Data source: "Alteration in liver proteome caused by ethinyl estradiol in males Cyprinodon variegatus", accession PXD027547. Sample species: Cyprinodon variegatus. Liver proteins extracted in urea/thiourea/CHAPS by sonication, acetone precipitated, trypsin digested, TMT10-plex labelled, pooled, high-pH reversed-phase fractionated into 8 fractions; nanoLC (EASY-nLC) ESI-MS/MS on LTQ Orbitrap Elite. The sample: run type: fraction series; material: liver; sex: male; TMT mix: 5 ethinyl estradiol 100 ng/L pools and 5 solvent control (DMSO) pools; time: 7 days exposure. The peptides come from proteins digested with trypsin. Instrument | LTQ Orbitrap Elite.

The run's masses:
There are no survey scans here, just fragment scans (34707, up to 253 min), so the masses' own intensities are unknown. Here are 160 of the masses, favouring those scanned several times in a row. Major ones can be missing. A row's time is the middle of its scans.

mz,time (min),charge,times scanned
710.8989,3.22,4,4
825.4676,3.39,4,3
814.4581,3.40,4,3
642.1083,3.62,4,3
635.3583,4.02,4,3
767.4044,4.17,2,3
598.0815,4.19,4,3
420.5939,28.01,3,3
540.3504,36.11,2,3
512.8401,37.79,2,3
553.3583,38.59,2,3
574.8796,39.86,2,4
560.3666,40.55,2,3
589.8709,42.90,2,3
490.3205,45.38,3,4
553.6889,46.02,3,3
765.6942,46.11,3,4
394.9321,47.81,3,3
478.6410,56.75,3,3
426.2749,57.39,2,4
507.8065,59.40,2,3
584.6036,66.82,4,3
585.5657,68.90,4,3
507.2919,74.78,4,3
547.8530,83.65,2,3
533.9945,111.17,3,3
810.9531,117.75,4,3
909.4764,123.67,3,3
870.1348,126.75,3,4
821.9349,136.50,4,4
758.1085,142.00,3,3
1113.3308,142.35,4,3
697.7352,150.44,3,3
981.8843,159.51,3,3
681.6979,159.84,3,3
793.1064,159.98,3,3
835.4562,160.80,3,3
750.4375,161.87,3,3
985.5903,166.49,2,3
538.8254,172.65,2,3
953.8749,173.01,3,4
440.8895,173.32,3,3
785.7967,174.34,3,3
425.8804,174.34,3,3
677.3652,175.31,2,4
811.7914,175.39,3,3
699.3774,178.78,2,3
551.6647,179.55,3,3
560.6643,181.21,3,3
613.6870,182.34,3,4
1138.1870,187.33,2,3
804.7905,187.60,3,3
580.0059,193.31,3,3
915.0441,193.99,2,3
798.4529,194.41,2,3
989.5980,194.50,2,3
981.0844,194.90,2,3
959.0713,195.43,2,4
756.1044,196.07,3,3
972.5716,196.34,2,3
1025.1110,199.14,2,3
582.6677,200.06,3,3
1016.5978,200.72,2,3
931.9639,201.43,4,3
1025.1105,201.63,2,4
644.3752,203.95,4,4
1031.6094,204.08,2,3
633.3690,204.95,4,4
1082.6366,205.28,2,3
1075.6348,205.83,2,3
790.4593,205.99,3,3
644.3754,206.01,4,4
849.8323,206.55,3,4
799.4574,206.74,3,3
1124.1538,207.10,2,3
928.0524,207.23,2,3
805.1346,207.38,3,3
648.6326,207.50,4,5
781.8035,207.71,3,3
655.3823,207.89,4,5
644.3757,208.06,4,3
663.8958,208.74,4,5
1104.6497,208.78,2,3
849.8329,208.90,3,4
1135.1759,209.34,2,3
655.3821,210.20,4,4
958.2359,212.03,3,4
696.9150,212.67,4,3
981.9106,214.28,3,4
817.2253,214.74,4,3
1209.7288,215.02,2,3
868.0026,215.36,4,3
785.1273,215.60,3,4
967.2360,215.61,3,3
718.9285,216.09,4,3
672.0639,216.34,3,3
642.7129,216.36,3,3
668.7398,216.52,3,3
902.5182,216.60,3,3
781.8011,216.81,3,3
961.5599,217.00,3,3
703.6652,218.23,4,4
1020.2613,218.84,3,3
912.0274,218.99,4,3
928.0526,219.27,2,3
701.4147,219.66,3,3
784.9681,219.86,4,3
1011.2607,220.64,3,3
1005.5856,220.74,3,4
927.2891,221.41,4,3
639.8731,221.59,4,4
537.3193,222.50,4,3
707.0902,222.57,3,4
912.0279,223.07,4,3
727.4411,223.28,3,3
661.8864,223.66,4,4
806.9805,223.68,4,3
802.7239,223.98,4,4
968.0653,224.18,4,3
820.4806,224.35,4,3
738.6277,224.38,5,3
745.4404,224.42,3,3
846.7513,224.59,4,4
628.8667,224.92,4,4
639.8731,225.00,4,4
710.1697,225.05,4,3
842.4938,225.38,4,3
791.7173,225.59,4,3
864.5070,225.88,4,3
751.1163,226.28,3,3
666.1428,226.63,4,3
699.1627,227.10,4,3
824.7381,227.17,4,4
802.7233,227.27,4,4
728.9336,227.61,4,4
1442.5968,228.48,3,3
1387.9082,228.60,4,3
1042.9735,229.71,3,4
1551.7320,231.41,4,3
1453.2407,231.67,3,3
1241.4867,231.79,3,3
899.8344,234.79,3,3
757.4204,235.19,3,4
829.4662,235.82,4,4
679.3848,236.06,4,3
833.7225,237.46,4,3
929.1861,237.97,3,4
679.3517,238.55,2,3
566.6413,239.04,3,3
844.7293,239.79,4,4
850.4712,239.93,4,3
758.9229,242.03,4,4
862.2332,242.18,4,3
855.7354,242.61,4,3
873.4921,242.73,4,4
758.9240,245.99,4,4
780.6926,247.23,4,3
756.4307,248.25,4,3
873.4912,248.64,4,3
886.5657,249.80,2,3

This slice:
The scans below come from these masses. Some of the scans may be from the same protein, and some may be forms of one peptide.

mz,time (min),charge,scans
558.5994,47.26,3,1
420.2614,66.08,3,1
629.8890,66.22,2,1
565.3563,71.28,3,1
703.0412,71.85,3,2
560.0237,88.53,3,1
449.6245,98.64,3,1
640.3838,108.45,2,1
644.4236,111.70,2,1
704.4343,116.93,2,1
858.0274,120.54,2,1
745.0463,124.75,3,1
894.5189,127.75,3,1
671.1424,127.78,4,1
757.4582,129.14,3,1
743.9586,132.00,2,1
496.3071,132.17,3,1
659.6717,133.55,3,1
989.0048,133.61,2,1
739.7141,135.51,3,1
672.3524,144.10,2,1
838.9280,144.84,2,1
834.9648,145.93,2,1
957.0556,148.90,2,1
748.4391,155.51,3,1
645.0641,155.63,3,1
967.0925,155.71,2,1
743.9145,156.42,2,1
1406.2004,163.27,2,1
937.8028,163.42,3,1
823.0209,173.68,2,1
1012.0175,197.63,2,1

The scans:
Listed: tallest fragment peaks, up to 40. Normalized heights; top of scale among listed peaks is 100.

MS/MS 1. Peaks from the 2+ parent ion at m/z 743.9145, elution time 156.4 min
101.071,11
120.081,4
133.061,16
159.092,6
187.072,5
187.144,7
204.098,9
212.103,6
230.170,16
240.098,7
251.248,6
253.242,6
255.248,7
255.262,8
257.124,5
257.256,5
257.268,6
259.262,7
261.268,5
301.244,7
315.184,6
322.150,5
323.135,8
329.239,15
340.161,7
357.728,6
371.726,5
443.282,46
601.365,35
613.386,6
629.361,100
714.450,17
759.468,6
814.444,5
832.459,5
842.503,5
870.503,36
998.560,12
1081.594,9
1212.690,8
Assignment: [TMT6plex]-VNWIQQTIAAN (99%)
Source protein: Trypsin (P00761, Sus scrofa), a common contaminant
Marked peaks: {"133.06": "y1", "204.10": "y2", "329.24": "b1", "443.28": "b2", "629.36": "b3", "870.50": "b5", "998.56": "b6", "1212.69": "b8", "187.07": "y2-NH3", "257.12": "y3-H2O", "1081.59": "b7-H2O", "301.24": "a1", "601.37": "a3", "101.07": "immonium Q", "159.09": "immonium W", "230.17": "whole tag"}

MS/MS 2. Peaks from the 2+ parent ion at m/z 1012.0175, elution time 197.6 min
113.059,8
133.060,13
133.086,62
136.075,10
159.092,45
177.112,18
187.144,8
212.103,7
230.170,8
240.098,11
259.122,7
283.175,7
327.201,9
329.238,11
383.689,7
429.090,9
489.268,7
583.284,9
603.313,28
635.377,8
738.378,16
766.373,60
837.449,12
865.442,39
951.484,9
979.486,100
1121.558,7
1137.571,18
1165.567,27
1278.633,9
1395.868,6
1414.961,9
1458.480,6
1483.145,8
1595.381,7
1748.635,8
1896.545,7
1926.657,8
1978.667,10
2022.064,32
Compared with scan 1, this peptide measures about 536.21 Da heavier. Shared peaks include scan 1's b1 and y1. Moved by the same mass: scan 1's b2 to 979.49 (b6 here), b3 to 1165.57 (b7 here).
Assignment: [TMT6plex]-VC[Carbamidomethyl]NYVNWIQQTIAAN (99%)
Source protein: Trypsin (P00761, Sus scrofa), a common contaminant
Marked peaks: {"133.06": "y1", "329.24": "b1", "489.27": "b2", "603.31": "b3", "766.37": "b4", "865.44": "b5", "979.49": "b6", "1165.57": "b7", "738.38": "a4", "837.45": "a5", "951.48": "a6", "1137.57": "a7", "136.08": "immonium Y", "159.09": "immonium W", "230.17": "whole tag"}

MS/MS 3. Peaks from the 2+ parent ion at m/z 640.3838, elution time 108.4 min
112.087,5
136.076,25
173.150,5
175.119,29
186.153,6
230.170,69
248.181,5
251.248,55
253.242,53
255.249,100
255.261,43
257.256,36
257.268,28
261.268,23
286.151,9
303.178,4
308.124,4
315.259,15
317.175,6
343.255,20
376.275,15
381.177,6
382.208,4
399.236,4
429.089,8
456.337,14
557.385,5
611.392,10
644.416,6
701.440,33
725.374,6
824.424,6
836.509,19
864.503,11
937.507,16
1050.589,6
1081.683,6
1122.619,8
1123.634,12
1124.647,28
Assignment: [TMT6plex]-LLTSGYLQR (99%)
Source protein: Ubiquitin thioesterase (A0A3Q2CN41)
Marked peaks: {"175.12": "y1", "303.18": "y2", "824.42": "y7", "937.51": "y8", "343.26": "b1", "456.34": "b2", "557.39": "b3", "644.42": "b4", "701.44": "b5", "864.50": "b6", "286.15": "y2-NH3", "399.24": "y3-NH3", "315.26": "a1", "836.51": "a6", "308.12": "int(SGY)", "112.09": "immonium R-NH3", "136.08": "immonium Y", "230.17": "whole tag"}

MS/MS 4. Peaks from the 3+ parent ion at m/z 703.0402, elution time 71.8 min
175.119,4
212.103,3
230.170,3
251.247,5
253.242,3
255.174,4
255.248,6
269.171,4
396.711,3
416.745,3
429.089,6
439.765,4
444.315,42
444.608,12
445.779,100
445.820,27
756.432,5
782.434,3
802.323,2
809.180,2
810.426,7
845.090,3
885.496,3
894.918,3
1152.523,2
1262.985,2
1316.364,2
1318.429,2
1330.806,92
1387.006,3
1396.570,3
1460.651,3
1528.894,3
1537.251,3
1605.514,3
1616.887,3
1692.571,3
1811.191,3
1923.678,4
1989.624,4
Assignment: [TMT6plex]-LGHGSEPNTTQGPLINSR (60%)
Source protein: Succinate-semialdehyde dehydrogenase, mitochondrial (A0A3Q2E5H8), if the peptide is right
Marked peaks: {"175.12": "y1", "756.43": "y7", "269.17": "b3 2+", "810.43": "b6", "396.71": "b6-H2O 2+", "782.43": "a6", "230.17": "whole tag"}

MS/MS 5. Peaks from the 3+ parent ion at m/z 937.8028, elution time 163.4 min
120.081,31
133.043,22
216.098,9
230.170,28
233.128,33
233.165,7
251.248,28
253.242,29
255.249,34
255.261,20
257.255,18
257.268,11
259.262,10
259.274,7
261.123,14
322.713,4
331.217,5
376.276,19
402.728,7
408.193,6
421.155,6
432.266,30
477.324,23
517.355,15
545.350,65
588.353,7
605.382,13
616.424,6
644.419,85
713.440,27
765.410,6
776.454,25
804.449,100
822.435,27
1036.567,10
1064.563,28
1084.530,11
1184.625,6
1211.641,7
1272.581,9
Assignment: [TMT6plex]-TTIVC[Carbamidomethyl]PYFINTGMFDGC[Carbamidomethyl]QTK[TMT6plex] (99%)
Source protein: Short chain dehydrogenase/reductase family 16C, member 5a (A0A3Q2DGL0)
Marked peaks: {"376.28": "y1", "477.32": "y2", "605.38": "y3", "765.41": "y4", "822.44": "y5", "1084.53": "y7", "1272.58": "y9", "331.22": "b1", "432.27": "b2", "545.35": "b3", "644.42": "b4", "804.45": "b5", "1064.56": "b7", "1211.64": "b8", "588.35": "y3-NH3", "517.36": "a3", "616.42": "a4", "776.45": "a5", "1036.57": "a7", "216.10": "int(NT)", "233.13": "int(PY-CO)", "261.12": "int(PY)", "408.19": "int(PYF)", "421.16": "int(C[Carbamidomethyl]PY)", "120.08": "immonium F", "133.04": "immonium C(cam)", "230.17": "whole tag"}

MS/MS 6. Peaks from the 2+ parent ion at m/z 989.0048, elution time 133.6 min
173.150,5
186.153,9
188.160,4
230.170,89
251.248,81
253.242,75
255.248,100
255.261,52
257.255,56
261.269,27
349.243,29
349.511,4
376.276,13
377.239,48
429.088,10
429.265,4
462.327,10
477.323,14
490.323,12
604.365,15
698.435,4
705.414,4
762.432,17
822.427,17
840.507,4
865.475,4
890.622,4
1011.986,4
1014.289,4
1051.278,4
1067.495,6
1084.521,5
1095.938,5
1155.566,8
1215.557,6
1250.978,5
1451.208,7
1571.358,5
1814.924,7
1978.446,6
Against scan 5, the neutral mass is about 834.39 Da lighter. The peaks in common include that scan's y1, y2, y5 and y7. Shifted by that mass: that scan's b8 to 377.24 (b1 here).
Assignment: [TMT6plex]-FINTGMFDGC[Carbamidomethyl]QTK[TMT6plex] (99%)
Source protein: Short chain dehydrogenase/reductase family 16C, member 5a (A0A3Q2DGL0)
Marked peaks: {"376.28": "y1", "477.32": "y2", "822.43": "y5", "1084.52": "y7", "1215.56": "y8", "377.24": "b1", "490.32": "b2", "604.37": "b3", "705.41": "b4", "762.43": "b5", "1155.57": "b8", "1067.50": "y7-NH3", "349.24": "a1", "462.33": "a2", "230.17": "whole tag"}

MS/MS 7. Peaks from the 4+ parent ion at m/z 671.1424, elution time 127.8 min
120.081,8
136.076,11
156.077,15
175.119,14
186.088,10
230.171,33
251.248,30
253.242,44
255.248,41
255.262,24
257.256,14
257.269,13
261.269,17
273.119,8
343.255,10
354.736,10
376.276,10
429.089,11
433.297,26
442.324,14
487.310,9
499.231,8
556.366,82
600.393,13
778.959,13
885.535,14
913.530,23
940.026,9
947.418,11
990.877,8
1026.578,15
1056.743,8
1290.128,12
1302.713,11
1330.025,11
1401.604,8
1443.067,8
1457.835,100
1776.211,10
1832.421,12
Assignment: [TMT6plex]-IVNPTSGQVVPLGEK[TMT6plex]GEIMVR (90%)
Source protein: Medium-chain acyl-CoA ligase ACSF2, mitochondrial (A0A3Q2E2I4)
Marked peaks: {"175.12": "y1", "1457.84": "y11", "778.96": "y12 2+", "343.26": "b1", "442.32": "b2", "556.37": "b3", "1026.58": "b8", "273.12": "int(SGQ)", "230.17": "whole tag"}

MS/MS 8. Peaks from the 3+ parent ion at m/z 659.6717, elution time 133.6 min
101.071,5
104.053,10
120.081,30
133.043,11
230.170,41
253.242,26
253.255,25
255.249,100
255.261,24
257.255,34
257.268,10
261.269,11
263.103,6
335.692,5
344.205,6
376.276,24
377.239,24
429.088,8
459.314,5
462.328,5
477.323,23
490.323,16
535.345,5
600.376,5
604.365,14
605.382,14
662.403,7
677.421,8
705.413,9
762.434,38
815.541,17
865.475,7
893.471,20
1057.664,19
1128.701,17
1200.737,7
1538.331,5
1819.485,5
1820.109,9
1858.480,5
The same neutral mass as scan 6, at another charge and at about the same time. The peaks in common include that scan's b1, b2, b3, b4, b5, y1 and y2.
Assignment: [TMT6plex]-FINTGMFDGC[Carbamidomethyl]QTK[TMT6plex] (99%)
Source protein: Short chain dehydrogenase/reductase family 16C, member 5a (A0A3Q2DGL0)
Marked peaks: {"376.28": "y1", "477.32": "y2", "605.38": "y3", "377.24": "b1", "490.32": "b2", "604.37": "b3", "705.41": "b4", "762.43": "b5", "893.47": "b6", "459.31": "y2-H2O", "462.33": "a2", "677.42": "a4", "865.48": "a6", "101.07": "immonium Q", "104.05": "immonium M", "120.08": "immonium F", "133.04": "immonium C(cam)", "230.17": "whole tag"}

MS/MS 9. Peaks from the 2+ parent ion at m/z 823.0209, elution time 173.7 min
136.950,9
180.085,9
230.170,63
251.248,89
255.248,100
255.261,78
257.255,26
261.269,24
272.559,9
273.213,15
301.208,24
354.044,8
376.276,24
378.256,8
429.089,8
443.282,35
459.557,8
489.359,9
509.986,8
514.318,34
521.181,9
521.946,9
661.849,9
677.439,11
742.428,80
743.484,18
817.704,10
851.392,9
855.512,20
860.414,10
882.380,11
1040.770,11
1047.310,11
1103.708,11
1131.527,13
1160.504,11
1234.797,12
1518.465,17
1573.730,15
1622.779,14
Assignment: [TMT6plex]-AAAALDLLTSLK[TMT6plex] (99%)
Source protein: Probable imidazolonepropionase (A0A3Q2FY18)
Marked peaks: {"376.28": "y1", "489.36": "y2", "677.44": "y4", "301.21": "b1", "443.28": "b3", "514.32": "b4", "742.43": "b6", "855.51": "b7", "273.21": "a1", "230.17": "whole tag"}

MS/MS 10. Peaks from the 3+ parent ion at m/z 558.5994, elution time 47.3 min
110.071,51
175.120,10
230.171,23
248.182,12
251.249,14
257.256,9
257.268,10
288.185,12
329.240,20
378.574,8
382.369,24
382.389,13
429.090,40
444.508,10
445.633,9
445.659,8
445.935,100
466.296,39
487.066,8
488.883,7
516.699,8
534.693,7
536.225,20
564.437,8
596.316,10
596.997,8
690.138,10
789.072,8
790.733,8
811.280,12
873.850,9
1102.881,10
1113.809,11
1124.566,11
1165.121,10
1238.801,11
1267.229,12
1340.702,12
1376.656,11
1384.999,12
Assignment: [TMT6plex]-VHHFIC[Carbamidomethyl]DC[Carbamidomethyl]SNR (98%)
Source protein: Short chain dehydrogenase/reductase family 16C, member 5a (A0A3Q2DGL0)
Marked peaks: {"175.12": "y1", "536.23": "y4", "811.28": "y6", "329.24": "b1", "466.30": "b2", "110.07": "immonium H", "230.17": "whole tag"}

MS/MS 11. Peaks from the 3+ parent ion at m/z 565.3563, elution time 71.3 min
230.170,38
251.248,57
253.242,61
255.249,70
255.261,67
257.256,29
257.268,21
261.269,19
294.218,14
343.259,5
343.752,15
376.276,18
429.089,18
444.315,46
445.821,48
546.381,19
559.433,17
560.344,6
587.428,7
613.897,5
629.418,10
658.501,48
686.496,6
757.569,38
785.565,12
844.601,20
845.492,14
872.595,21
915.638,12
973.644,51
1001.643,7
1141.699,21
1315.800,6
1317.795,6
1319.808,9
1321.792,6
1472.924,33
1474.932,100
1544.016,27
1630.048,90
Assignment: [TMT6plex]-K[TMT6plex]VVSEM[Oxidation]GIK[TMT6plex] (99%)
Source protein: Medium-chain acyl-CoA ligase ACSF2, mitochondrial (A0A3Q2E2I4)
Marked peaks: {"376.28": "y1", "546.38": "y3", "587.43": "b1", "294.22": "b1 2+", "686.50": "b2", "343.75": "b2 2+", "785.57": "b3", "872.60": "b4", "1001.64": "b5", "629.42": "y4-CH4SO", "845.49": "y6-CH4SO", "1141.70": "b7-CH4SO", "559.43": "a1", "658.50": "a2", "757.57": "a3", "844.60": "a4", "973.64": "a5", "230.17": "whole tag"}

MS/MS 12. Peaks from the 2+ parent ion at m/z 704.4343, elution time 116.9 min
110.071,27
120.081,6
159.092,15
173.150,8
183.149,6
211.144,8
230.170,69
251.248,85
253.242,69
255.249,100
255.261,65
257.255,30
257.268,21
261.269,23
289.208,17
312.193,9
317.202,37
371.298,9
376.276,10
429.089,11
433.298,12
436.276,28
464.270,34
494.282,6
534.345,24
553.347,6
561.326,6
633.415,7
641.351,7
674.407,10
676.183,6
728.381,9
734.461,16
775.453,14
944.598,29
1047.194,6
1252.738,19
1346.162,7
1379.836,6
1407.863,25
Assignment: [TMT6plex]-SFPLTVTGK[TMT6plex] (99%)
Source protein: Medium-chain acyl-CoA ligase ACSF2, mitochondrial (A0A3Q2E2I4)
Marked peaks: {"376.28": "y1", "433.30": "y2", "534.35": "y3", "633.42": "y4", "734.46": "y5", "944.60": "y7", "317.20": "b1", "464.27": "b2", "561.33": "b3", "674.41": "b4", "775.45": "b5", "289.21": "a1", "436.28": "a2", "1407.86": "p", "312.19": "int(PLT)", "120.08": "immonium F", "230.17": "whole tag"}

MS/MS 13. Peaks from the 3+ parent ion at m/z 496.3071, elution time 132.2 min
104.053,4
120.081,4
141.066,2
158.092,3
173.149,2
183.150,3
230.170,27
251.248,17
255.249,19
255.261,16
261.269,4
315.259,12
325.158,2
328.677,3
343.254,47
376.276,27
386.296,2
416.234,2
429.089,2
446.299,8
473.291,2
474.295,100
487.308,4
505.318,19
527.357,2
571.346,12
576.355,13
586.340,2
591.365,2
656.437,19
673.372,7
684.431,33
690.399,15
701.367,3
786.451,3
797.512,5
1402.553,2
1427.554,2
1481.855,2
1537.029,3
Assignment: [TMT6plex]-LMPILNAEK[TMT6plex] (99%)
Source protein: Short chain dehydrogenase/reductase family 16C, member 5a (A0A3Q2DGL0)
Marked peaks: {"376.28": "y1", "505.32": "y2", "576.36": "y3", "690.40": "y4", "343.25": "b1", "474.30": "b2", "571.35": "b3", "684.43": "b4", "797.51": "b5", "487.31": "y2-H2O", "673.37": "y4-NH3", "786.45": "y5-NH3", "315.26": "a1", "446.30": "a2", "656.44": "a4", "104.05": "immonium M", "230.17": "whole tag"}

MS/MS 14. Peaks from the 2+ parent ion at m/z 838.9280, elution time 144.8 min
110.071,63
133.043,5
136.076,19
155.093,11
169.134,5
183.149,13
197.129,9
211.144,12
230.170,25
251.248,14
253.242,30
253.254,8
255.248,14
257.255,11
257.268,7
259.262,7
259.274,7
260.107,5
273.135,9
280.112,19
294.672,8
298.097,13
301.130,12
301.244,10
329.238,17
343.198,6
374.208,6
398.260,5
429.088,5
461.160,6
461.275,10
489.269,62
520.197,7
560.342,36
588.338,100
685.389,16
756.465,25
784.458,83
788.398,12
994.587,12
Assignment: [TMT6plex]-VC[Carbamidomethyl]VPVPLYHC[Carbamidomethyl]FG (99%)
Source protein: Medium-chain acyl-CoA ligase ACSF2, mitochondrial (A0A3Q2E2I4)
Marked peaks: {"520.20": "y4", "329.24": "b1", "489.27": "b2", "588.34": "b3", "685.39": "b4", "784.46": "b5", "994.59": "b7", "301.24": "a1", "461.28": "a2", "560.34": "a3", "756.47": "a5", "169.13": "int(VP-CO)", "183.15": "int(PL-CO)", "197.13": "int(VP)", "211.14": "int(PL)", "260.11": "int(C[Carbamidomethyl]V)", "273.14": "int(YH-CO)", "298.10": "int(HC[Carbamidomethyl])", "301.13": "int(YH)", "374.21": "int(PLY)", "461.16": "int(YHC[Carbamidomethyl])", "110.07": "immonium H", "133.04": "immonium C(cam)", "136.08": "immonium Y", "230.17": "whole tag"}

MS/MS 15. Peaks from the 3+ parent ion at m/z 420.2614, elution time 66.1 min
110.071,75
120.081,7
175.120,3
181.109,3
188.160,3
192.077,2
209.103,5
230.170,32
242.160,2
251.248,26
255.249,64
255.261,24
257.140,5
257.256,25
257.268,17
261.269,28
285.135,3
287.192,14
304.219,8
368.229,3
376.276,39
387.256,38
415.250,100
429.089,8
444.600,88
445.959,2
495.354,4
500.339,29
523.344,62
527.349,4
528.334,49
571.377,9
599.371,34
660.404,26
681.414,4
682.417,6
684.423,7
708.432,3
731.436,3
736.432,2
Assignment: [TMT6plex]-GQIAHFK[TMT6plex] (99%)
Source protein: Medium-chain acyl-CoA ligase ACSF2, mitochondrial (A0A3Q2E2I4)
Marked peaks: {"376.28": "y1", "523.34": "y2", "660.40": "y3", "731.44": "y4", "287.19": "b1", "415.25": "b2", "528.33": "b3", "599.37": "b4", "736.43": "b5", "387.26": "a2", "500.34": "a3", "571.38": "a4", "708.43": "a5", "181.11": "int(AH-CO)", "209.10": "int(AH)", "257.14": "int(HF-CO)", "285.14": "int(HF)", "110.07": "immonium H", "120.08": "immonium F", "230.17": "whole tag"}

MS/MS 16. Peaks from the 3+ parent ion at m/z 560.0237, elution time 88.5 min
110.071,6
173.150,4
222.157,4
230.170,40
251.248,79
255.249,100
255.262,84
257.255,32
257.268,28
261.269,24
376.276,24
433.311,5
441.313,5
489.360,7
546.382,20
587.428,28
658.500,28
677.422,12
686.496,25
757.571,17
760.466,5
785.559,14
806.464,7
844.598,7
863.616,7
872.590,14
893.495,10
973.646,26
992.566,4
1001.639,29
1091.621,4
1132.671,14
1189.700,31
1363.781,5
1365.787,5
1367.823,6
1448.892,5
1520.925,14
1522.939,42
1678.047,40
Against scan 11, this peptide measures about 16.00 Da lighter. The peaks in common include scan 11's b1, b2, b3, b4, b5, y1 and y3.
Assignment: [TMT6plex]-K[TMT6plex]VVSEMGIK[TMT6plex] (99%)
Source protein: Medium-chain acyl-CoA ligase ACSF2, mitochondrial (A0A3Q2E2I4)
Marked peaks: {"376.28": "y1", "489.36": "y2", "546.38": "y3", "677.42": "y4", "806.46": "y5", "893.50": "y6", "992.57": "y7", "587.43": "b1", "686.50": "b2", "785.56": "b3", "872.59": "b4", "1001.64": "b5", "1132.67": "b6", "1189.70": "b7", "658.50": "a2", "757.57": "a3", "844.60": "a4", "973.65": "a5", "1678.05": "p", "230.17": "whole tag"}

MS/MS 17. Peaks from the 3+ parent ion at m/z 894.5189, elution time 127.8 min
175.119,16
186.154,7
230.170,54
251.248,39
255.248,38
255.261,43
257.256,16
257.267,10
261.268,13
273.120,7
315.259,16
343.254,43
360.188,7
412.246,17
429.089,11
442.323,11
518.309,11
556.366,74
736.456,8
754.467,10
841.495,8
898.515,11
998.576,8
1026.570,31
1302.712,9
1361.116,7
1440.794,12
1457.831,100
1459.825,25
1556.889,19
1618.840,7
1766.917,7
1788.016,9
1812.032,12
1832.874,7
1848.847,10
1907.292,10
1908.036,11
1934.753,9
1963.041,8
The same neutral mass as scan 7, at another charge and at about the same time. The peaks in common include scan 7's b1, b2, b3, b8, y1 and y11.
Assignment: [TMT6plex]-IVNPTSGQVVPLGEK[TMT6plex]GEIMVR (99%)
Source protein: Medium-chain acyl-CoA ligase ACSF2, mitochondrial (A0A3Q2E2I4)
Marked peaks: {"175.12": "y1", "518.31": "y4", "1457.83": "y11", "1556.89": "y12", "343.25": "b1", "442.32": "b2", "556.37": "b3", "754.47": "b5", "841.50": "b6", "898.52": "b7", "1026.57": "b8", "1440.79": "y11-NH3", "736.46": "b5-H2O", "315.26": "a1", "998.58": "a8", "273.12": "int(SGQ)", "230.17": "whole tag"}

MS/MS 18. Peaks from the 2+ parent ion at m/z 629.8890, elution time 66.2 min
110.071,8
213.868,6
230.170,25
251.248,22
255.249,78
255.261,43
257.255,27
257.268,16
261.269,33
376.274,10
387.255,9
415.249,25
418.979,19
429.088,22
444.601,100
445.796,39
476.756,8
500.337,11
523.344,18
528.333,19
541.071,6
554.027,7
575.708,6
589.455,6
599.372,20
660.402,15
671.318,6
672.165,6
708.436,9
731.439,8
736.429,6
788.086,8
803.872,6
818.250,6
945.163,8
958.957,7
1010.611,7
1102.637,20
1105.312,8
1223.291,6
The same neutral mass as scan 15, in a different charge state and at about the same time. Recurring here: that scan's b2, b3, b4, b5, y1, y2, y3 and y4.
Assignment: [TMT6plex]-GQIAHFK[TMT6plex] (99%)
Source protein: Medium-chain acyl-CoA ligase ACSF2, mitochondrial (A0A3Q2E2I4)
Marked peaks: {"376.27": "y1", "523.34": "y2", "660.40": "y3", "731.44": "y4", "415.25": "b2", "528.33": "b3", "599.37": "b4", "736.43": "b5", "387.26": "a2", "500.34": "a3", "708.44": "a5", "110.07": "immonium H", "230.17": "whole tag"}

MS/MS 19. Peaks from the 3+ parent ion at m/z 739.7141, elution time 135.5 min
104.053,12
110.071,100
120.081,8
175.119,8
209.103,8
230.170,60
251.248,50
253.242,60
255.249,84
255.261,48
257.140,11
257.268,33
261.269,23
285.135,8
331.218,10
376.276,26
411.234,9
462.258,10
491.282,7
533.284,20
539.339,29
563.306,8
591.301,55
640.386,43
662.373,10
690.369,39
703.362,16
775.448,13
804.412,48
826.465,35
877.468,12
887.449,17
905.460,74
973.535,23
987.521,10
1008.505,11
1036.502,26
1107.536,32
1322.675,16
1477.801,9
Assignment: [TMT6plex]-TMEVNTMAHFWTYK[TMT6plex] (99%)
Source protein: Short chain dehydrogenase/reductase family 16C, member 5a (A0A3Q2DGL0)
Marked peaks: {"376.28": "y1", "539.34": "y2", "640.39": "y3", "826.47": "y4", "973.54": "y5", "331.22": "b1", "462.26": "b2", "591.30": "b3", "690.37": "b4", "804.41": "b5", "905.46": "b6", "1036.50": "b7", "1107.54": "b8", "887.45": "b6-H2O", "563.31": "a3", "662.37": "a4", "877.47": "a6", "1008.51": "a7", "209.10": "int(AH)", "257.14": "int(HF-CO)", "285.14": "int(HF)", "104.05": "immonium M", "110.07": "immonium H", "120.08": "immonium F", "230.17": "whole tag"}

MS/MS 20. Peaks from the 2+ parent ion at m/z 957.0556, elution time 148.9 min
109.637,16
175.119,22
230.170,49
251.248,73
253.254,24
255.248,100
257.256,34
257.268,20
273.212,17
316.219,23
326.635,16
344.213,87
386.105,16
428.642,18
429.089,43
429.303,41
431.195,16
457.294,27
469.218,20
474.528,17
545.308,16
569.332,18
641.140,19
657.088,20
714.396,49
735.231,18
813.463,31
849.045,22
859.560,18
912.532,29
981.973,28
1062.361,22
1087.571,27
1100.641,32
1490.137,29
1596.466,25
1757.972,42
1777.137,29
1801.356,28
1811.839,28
Assignment: [TMT6plex]-NIAGEVVLITGAGSGIGR (90%)
Source protein: Short chain dehydrogenase/reductase family 16C, member 5a (A0A3Q2DGL0)
Marked peaks: {"175.12": "y1", "1100.64": "y12", "344.21": "b1", "457.29": "b2", "714.40": "b5", "813.46": "b6", "912.53": "b7", "316.22": "a1", "429.30": "a2", "230.17": "whole tag"}

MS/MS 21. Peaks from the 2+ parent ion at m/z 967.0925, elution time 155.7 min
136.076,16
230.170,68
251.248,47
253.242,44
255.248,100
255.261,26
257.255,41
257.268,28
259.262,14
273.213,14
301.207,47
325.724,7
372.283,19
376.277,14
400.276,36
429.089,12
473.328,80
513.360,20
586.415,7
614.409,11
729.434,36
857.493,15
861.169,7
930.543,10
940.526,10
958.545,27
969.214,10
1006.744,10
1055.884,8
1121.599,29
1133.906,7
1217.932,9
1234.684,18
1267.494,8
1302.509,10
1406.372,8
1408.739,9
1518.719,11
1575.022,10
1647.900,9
Assignment: [TMT6plex]-AVLTDQTYLLLPK[TMT6plex] (99%)
Source protein: Short chain dehydrogenase/reductase family 16C, member 5a (A0A3Q2DGL0)
Marked peaks: {"376.28": "y1", "473.33": "y2", "586.42": "y3", "301.21": "b1", "400.28": "b2", "513.36": "b3", "614.41": "b4", "729.43": "b5", "857.49": "b6", "958.55": "b7", "1121.60": "b8", "1234.68": "b9", "940.53": "b7-H2O", "273.21": "a1", "372.28": "a2", "930.54": "a7", "136.08": "immonium Y", "230.17": "whole tag"}

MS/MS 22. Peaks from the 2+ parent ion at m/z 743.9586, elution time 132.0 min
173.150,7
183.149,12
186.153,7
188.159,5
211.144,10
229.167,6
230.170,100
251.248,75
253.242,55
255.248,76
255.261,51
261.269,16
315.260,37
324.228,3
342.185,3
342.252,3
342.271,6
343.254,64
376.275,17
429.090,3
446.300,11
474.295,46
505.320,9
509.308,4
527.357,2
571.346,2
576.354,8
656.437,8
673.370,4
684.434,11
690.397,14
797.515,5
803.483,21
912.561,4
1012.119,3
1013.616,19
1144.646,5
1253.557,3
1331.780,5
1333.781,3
Same neutral mass as scan 13, at another charge and at about the same time. Shared peaks include that scan's b2, b3, b4, b5, y1, y2, y3 and y4.
Assignment: [TMT6plex]-LMPILNAEK[TMT6plex] (99%)
Source protein: Short chain dehydrogenase/reductase family 16C, member 5a (A0A3Q2DGL0)
Marked peaks: {"376.28": "y1", "505.32": "y2", "576.35": "y3", "690.40": "y4", "803.48": "y5", "1013.62": "y7", "343.25": "b1", "474.30": "b2", "571.35": "b3", "684.43": "b4", "797.52": "b5", "673.37": "y4-NH3", "315.26": "a1", "446.30": "a2", "656.44": "a4", "324.23": "int(PIL)", "342.19": "int(MPI)", "509.31": "int(PILNA)", "230.17": "whole tag"}

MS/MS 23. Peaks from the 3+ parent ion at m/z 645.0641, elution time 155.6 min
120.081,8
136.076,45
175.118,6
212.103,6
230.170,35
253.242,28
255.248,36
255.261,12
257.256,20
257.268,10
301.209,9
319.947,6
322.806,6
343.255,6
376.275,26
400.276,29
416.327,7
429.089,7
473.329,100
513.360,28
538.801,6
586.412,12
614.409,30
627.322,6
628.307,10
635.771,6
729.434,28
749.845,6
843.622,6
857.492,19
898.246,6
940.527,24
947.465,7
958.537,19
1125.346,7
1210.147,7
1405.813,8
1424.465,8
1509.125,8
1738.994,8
Same neutral mass as scan 21, in a different charge state and at about the same time. Shared peaks include scan 21's b3, b4, b5, b6, b7, y1, y2 and y3.
Assignment: [TMT6plex]-AVLTDQTYLLLPK[TMT6plex] (99%)
Source protein: Short chain dehydrogenase/reductase family 16C, member 5a (A0A3Q2DGL0)
Marked peaks: {"376.28": "y1", "473.33": "y2", "586.41": "y3", "301.21": "b1", "400.28": "b2", "513.36": "b3", "614.41": "b4", "729.43": "b5", "857.49": "b6", "958.54": "b7", "940.53": "b7-H2O", "136.08": "immonium Y", "230.17": "whole tag"}

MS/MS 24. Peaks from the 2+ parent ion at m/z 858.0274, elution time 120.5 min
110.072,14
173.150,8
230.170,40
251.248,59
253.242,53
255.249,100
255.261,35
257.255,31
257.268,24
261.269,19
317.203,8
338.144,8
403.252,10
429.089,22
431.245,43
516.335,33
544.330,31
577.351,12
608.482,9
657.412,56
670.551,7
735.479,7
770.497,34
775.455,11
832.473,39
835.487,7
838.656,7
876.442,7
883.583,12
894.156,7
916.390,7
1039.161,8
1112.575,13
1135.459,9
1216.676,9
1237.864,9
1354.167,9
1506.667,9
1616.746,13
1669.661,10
Assignment: [TMT6plex]-SNIILLGPTGSGK[TMT6plex] (99%)
Source protein: ATP-dependent clpX-like chaperone, mitochondrial (A0A3Q2DQP9)
Marked peaks: {"577.35": "y4", "775.46": "y6", "832.47": "y7", "317.20": "b1", "431.25": "b2", "544.33": "b3", "657.41": "b4", "770.50": "b5", "883.58": "b6", "403.25": "a2", "516.34": "a3", "230.17": "whole tag"}

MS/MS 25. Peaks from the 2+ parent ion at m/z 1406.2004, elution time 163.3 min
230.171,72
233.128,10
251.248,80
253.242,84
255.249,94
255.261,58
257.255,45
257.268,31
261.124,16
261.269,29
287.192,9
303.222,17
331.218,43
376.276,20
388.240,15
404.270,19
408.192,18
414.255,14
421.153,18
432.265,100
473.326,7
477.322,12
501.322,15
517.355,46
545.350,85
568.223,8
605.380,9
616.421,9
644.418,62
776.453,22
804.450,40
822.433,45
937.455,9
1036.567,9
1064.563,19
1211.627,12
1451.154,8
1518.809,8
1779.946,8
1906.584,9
Same neutral mass as scan 5, in a different charge state and at about the same time. Recurring here: that scan's b4, b5, b7, b8, y1, y2, y3 and y5.
Assignment: [TMT6plex]-TTIVC[Carbamidomethyl]PYFINTGMFDGC[Carbamidomethyl]QTK[TMT6plex] (99%)
Source protein: Short chain dehydrogenase/reductase family 16C, member 5a (A0A3Q2DGL0)
Marked peaks: {"376.28": "y1", "477.32": "y2", "605.38": "y3", "822.43": "y5", "937.46": "y6", "331.22": "b1", "432.27": "b2", "545.35": "b3", "644.42": "b4", "804.45": "b5", "1064.56": "b7", "1211.63": "b8", "414.26": "b2-H2O", "303.22": "a1", "404.27": "a2", "517.36": "a3", "616.42": "a4", "776.45": "a5", "1036.57": "a7", "233.13": "int(PY-CO)", "261.12": "int(PY)", "408.19": "int(PYF)", "421.15": "int(C[Carbamidomethyl]PY)", "568.22": "int(C[Carbamidomethyl]PYF)", "230.17": "whole tag"}

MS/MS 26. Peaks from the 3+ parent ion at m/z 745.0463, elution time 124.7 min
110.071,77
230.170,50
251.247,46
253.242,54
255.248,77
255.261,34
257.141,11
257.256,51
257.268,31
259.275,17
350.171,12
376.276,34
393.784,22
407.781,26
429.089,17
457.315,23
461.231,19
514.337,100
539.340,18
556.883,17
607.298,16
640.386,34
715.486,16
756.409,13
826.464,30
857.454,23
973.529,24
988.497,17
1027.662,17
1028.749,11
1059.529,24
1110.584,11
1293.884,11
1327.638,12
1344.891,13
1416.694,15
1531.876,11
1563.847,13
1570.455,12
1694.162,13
Relative to scan 19, the neutral mass is about 16.00 Da heavier. The peaks in common include that scan's y1, y2, y3, y4 and y5. Moved by the same mass: scan 19's b3 to 607.30.
Assignment: [TMT6plex]-TM[Oxidation]EVNTMAHFWTYK[TMT6plex] (99%)
Source protein: Short chain dehydrogenase/reductase family 16C, member 5a (A0A3Q2DGL0)
Marked peaks: {"376.28": "y1", "539.34": "y2", "640.39": "y3", "826.46": "y4", "973.53": "y5", "1110.58": "y6", "607.30": "b3", "756.41": "b5-CH4SO", "857.45": "b6-CH4SO", "988.50": "b7-CH4SO", "1059.53": "b8-CH4SO", "110.07": "immonium H", "230.17": "whole tag"}

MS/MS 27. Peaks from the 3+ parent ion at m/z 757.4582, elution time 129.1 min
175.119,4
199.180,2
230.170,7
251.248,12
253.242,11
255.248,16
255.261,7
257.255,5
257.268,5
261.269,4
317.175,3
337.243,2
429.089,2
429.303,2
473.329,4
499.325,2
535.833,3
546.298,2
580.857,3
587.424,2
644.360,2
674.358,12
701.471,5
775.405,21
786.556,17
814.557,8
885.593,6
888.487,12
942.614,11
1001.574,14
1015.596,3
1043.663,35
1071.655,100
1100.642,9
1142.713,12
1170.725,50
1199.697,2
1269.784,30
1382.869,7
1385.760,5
Compared with scan 20, the neutral mass is about 357.26 Da heavier. Shared peaks include that scan's y1 and y12. Moved by the same mass: scan 20's b1 to 701.47 (b2 here), b2 to 814.56 (b3 here), b5 to 1071.66 (b6 here), b6 to 1170.73 (b7 here), b7 to 1269.78 (b8 here).
Assignment: [TMT6plex]-K[TMT6plex]NIAGEVVLITGAGSGIGR (99%)
Source protein: Short chain dehydrogenase/reductase family 16C, member 5a (A0A3Q2DGL0)
Marked peaks: {"175.12": "y1", "546.30": "y6", "674.36": "y8", "775.41": "y9", "888.49": "y10", "1001.57": "y11", "1100.64": "y12", "1199.70": "y13", "1385.76": "y15", "587.42": "b1", "701.47": "b2", "814.56": "b3", "885.59": "b4", "942.61": "b5", "1071.66": "b6", "1170.73": "b7", "1269.78": "b8", "1382.87": "b9", "786.56": "a3", "1043.66": "a6", "230.17": "whole tag"}

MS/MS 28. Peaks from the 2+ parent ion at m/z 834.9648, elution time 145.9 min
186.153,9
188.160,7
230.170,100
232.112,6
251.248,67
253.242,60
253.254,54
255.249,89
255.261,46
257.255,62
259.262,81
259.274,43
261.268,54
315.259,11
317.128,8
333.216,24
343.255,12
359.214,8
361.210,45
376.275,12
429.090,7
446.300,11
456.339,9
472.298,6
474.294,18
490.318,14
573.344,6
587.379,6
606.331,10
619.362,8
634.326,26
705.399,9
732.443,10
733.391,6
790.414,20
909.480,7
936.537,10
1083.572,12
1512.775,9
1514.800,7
Assignment: [TMT6plex]-MIC[Carbamidomethyl]VGFLEGGK[TMT6plex] (99%)
Source protein: Trypsin (P00761, Sus scrofa), a common contaminant
Marked peaks: {"376.28": "y1", "490.32": "y3", "619.36": "y4", "732.44": "y5", "936.54": "y7", "361.21": "b1", "474.29": "b2", "634.33": "b3", "733.39": "b4", "790.41": "b5", "333.22": "a1", "446.30": "a2", "606.33": "a3", "705.40": "a4", "317.13": "int(C[Carbamidomethyl]VG)", "230.17": "whole tag"}

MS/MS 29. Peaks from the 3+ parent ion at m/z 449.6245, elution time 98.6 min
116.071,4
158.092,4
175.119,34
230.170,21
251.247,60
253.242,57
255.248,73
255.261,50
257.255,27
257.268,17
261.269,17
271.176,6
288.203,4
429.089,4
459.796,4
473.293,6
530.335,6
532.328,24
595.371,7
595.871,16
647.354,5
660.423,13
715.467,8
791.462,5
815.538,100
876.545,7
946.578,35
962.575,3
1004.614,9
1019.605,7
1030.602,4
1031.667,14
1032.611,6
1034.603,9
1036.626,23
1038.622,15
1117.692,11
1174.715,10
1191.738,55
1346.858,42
Assignment: [TMT6plex]-IK[TMT6plex]DMIIR (99%)
Source protein: Medium-chain acyl-CoA ligase ACSF2, mitochondrial (A0A3Q2E2I4)
Marked peaks: {"175.12": "y1", "288.20": "y2", "532.33": "y4", "647.35": "y5", "1004.61": "y6", "815.54": "b3", "946.58": "b4", "530.34": "b5 2+", "158.09": "y1-NH3", "271.18": "y2-NH3", "1346.86": "p", "230.17": "whole tag"}

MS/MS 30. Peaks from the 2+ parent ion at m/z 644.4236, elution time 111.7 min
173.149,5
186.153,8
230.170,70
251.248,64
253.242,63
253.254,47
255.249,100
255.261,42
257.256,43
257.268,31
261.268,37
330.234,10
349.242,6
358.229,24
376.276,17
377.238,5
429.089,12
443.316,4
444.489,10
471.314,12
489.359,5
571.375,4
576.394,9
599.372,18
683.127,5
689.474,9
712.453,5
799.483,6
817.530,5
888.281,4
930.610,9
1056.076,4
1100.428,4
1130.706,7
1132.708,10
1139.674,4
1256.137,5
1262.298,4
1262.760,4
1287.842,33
Assignment: [TMT6plex]-QLQLSLK[TMT6plex] (99%)
Source protein: POF1B actin binding protein (A0A3Q2DMH0)
Marked peaks: {"376.28": "y1", "489.36": "y2", "576.39": "y3", "689.47": "y4", "817.53": "y5", "930.61": "y6", "358.23": "b1", "471.31": "b2", "599.37": "b3", "712.45": "b4", "799.48": "b5", "330.23": "a1", "443.32": "a2", "571.38": "a3", "1287.84": "p", "230.17": "whole tag"}

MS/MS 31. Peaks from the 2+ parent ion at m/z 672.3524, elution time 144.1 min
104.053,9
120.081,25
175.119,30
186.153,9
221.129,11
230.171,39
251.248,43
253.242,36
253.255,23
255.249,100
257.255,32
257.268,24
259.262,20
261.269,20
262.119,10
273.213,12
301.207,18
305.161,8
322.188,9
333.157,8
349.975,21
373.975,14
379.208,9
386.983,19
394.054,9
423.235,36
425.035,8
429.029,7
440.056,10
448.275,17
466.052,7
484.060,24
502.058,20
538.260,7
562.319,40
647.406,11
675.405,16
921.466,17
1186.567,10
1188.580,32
Assignment: [TMT6plex]-AFNLMDTFR (99%)
Source protein: Short chain dehydrogenase/reductase family 16C, member 5a (A0A3Q2DGL0)
Marked peaks: {"175.12": "y1", "322.19": "y2", "423.24": "y3", "538.26": "y4", "301.21": "b1", "448.28": "b2", "562.32": "b3", "675.41": "b4", "921.47": "b6", "305.16": "y2-NH3", "273.21": "a1", "647.41": "a4", "104.05": "immonium M", "120.08": "immonium F", "230.17": "whole tag"}

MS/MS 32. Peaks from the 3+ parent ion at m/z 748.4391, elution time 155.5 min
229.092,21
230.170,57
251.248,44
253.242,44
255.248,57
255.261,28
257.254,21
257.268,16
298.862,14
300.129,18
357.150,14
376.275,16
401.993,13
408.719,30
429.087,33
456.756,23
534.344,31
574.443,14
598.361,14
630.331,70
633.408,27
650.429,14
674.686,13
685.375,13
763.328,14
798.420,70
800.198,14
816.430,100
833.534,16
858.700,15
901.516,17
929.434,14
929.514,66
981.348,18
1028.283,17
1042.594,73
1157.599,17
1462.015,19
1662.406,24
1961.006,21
Assignment: [TMT6plex]-EVGDVSILVNNAGIVTGK[TMT6plex] (90%)
Source protein: Short chain dehydrogenase/reductase family 16C, member 5a (A0A3Q2DGL0)
Marked peaks: {"376.28": "y1", "534.34": "y3", "633.41": "y4", "630.33": "b4", "816.43": "b6", "929.51": "b7", "1042.59": "b8", "798.42": "b6-H2O", "901.52": "a7", "300.13": "int(NNA)", "357.15": "int(NNAG)", "230.17": "whole tag"}

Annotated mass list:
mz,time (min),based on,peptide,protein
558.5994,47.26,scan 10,[TMT6plex]-VHHFIC[Carbamidomethyl]DC[Carbamidomethyl]SNR,"Short chain dehydrogenase/reductase family 16C, member 5a (A0A3Q2DGL0)"
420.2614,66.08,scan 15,[TMT6plex]-GQIAHFK[TMT6plex],"Medium-chain acyl-CoA ligase ACSF2, mitochondrial (A0A3Q2E2I4)"
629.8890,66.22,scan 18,[TMT6plex]-GQIAHFK[TMT6plex],"Medium-chain acyl-CoA ligase ACSF2, mitochondrial (A0A3Q2E2I4)"
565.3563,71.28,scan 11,[TMT6plex]-K[TMT6plex]VVSEM[Oxidation]GIK[TMT6plex],"Medium-chain acyl-CoA ligase ACSF2, mitochondrial (A0A3Q2E2I4)"
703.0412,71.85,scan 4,[TMT6plex]-LGHGSEPNTTQGPLINSR (uncertain),"Succinate-semialdehyde dehydrogenase, mitochondrial (A0A3Q2E5H8), if the peptide is right"
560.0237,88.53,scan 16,[TMT6plex]-K[TMT6plex]VVSEMGIK[TMT6plex],"Medium-chain acyl-CoA ligase ACSF2, mitochondrial (A0A3Q2E2I4)"
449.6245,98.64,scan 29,[TMT6plex]-IK[TMT6plex]DMIIR,"Medium-chain acyl-CoA ligase ACSF2, mitochondrial (A0A3Q2E2I4)"
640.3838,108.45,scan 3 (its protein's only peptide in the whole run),[TMT6plex]-LLTSGYLQR,Ubiquitin thioesterase (A0A3Q2CN41) (rests on one peptide)
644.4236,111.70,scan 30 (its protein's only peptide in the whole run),[TMT6plex]-QLQLSLK[TMT6plex],POF1B actin binding protein (A0A3Q2DMH0) (rests on one peptide)
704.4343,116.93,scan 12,[TMT6plex]-SFPLTVTGK[TMT6plex],"Medium-chain acyl-CoA ligase ACSF2, mitochondrial (A0A3Q2E2I4)"
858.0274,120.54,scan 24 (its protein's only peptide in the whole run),[TMT6plex]-SNIILLGPTGSGK[TMT6plex],"ATP-dependent clpX-like chaperone, mitochondrial (A0A3Q2DQP9) (rests on one peptide)"
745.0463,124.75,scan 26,[TMT6plex]-TM[Oxidation]EVNTMAHFWTYK[TMT6plex],"Short chain dehydrogenase/reductase family 16C, member 5a (A0A3Q2DGL0)"
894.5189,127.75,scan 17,[TMT6plex]-IVNPTSGQVVPLGEK[TMT6plex]GEIMVR,"Medium-chain acyl-CoA ligase ACSF2, mitochondrial (A0A3Q2E2I4)"
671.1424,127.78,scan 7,[TMT6plex]-IVNPTSGQVVPLGEK[TMT6plex]GEIMVR,"Medium-chain acyl-CoA ligase ACSF2, mitochondrial (A0A3Q2E2I4)"
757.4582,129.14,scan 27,[TMT6plex]-K[TMT6plex]NIAGEVVLITGAGSGIGR,"Short chain dehydrogenase/reductase family 16C, member 5a (A0A3Q2DGL0)"
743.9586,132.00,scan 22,[TMT6plex]-LMPILNAEK[TMT6plex],"Short chain dehydrogenase/reductase family 16C, member 5a (A0A3Q2DGL0)"
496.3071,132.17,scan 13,[TMT6plex]-LMPILNAEK[TMT6plex],"Short chain dehydrogenase/reductase family 16C, member 5a (A0A3Q2DGL0)"
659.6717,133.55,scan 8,[TMT6plex]-FINTGMFDGC[Carbamidomethyl]QTK[TMT6plex],"Short chain dehydrogenase/reductase family 16C, member 5a (A0A3Q2DGL0)"
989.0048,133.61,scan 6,[TMT6plex]-FINTGMFDGC[Carbamidomethyl]QTK[TMT6plex],"Short chain dehydrogenase/reductase family 16C, member 5a (A0A3Q2DGL0)"
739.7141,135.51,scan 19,[TMT6plex]-TMEVNTMAHFWTYK[TMT6plex],"Short chain dehydrogenase/reductase family 16C, member 5a (A0A3Q2DGL0)"
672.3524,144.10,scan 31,[TMT6plex]-AFNLMDTFR,"Short chain dehydrogenase/reductase family 16C, member 5a (A0A3Q2DGL0)"
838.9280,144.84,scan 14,[TMT6plex]-VC[Carbamidomethyl]VPVPLYHC[Carbamidomethyl]FG,"Medium-chain acyl-CoA ligase ACSF2, mitochondrial (A0A3Q2E2I4)"
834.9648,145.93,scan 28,[TMT6plex]-MIC[Carbamidomethyl]VGFLEGGK[TMT6plex],"Trypsin (P00761) of Sus scrofa, a contaminant"
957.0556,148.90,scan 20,[TMT6plex]-NIAGEVVLITGAGSGIGR,"Short chain dehydrogenase/reductase family 16C, member 5a (A0A3Q2DGL0)"
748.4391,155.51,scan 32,[TMT6plex]-EVGDVSILVNNAGIVTGK[TMT6plex],"Short chain dehydrogenase/reductase family 16C, member 5a (A0A3Q2DGL0)"
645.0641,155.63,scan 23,[TMT6plex]-AVLTDQTYLLLPK[TMT6plex],"Short chain dehydrogenase/reductase family 16C, member 5a (A0A3Q2DGL0)"
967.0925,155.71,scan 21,[TMT6plex]-AVLTDQTYLLLPK[TMT6plex],"Short chain dehydrogenase/reductase family 16C, member 5a (A0A3Q2DGL0)"
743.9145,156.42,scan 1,[TMT6plex]-VNWIQQTIAAN,"Trypsin (P00761) of Sus scrofa, a contaminant"
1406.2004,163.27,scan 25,[TMT6plex]-TTIVC[Carbamidomethyl]PYFINTGMFDGC[Carbamidomethyl]QTK[TMT6plex],"Short chain dehydrogenase/reductase family 16C, member 5a (A0A3Q2DGL0)"
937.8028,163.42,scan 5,[TMT6plex]-TTIVC[Carbamidomethyl]PYFINTGMFDGC[Carbamidomethyl]QTK[TMT6plex],"Short chain dehydrogenase/reductase family 16C, member 5a (A0A3Q2DGL0)"
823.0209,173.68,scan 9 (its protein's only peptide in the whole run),[TMT6plex]-AAAALDLLTSLK[TMT6plex],Probable imidazolonepropionase (A0A3Q2FY18) (rests on one peptide)
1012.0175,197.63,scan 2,[TMT6plex]-VC[Carbamidomethyl]NYVNWIQQTIAAN,"Trypsin (P00761) of Sus scrofa, a contaminant"

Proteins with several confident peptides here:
- Scans 1, 2 and 28: 3 peptides of Trypsin (P00761, Sus scrofa), a common contaminant. These scans cover residues 168-178 and 217-231 of its 231 residues.
- Scans 5, 6, 8, 10, 13, 19, 20, 21, 22, 23, 25, 26, 27, 31 and 32: 10 peptides of Short chain dehydrogenase/reductase family 16C, member 5a (A0A3Q2DGL0). These scans cover residues 32-50, 88-98, 111-128, 141-154, 214-233, 237-245, 253-265 and 291-299 of its 306 residues.
- Scans 7, 11, 12, 14, 15, 16, 17, 18 and 29: 6 peptides of Medium-chain acyl-CoA ligase ACSF2, mitochondrial (A0A3Q2E2I4). These scans cover residues 298-309, 389-397, 439-459, 504-510, 570-576 and 586-594 of its 609 residues.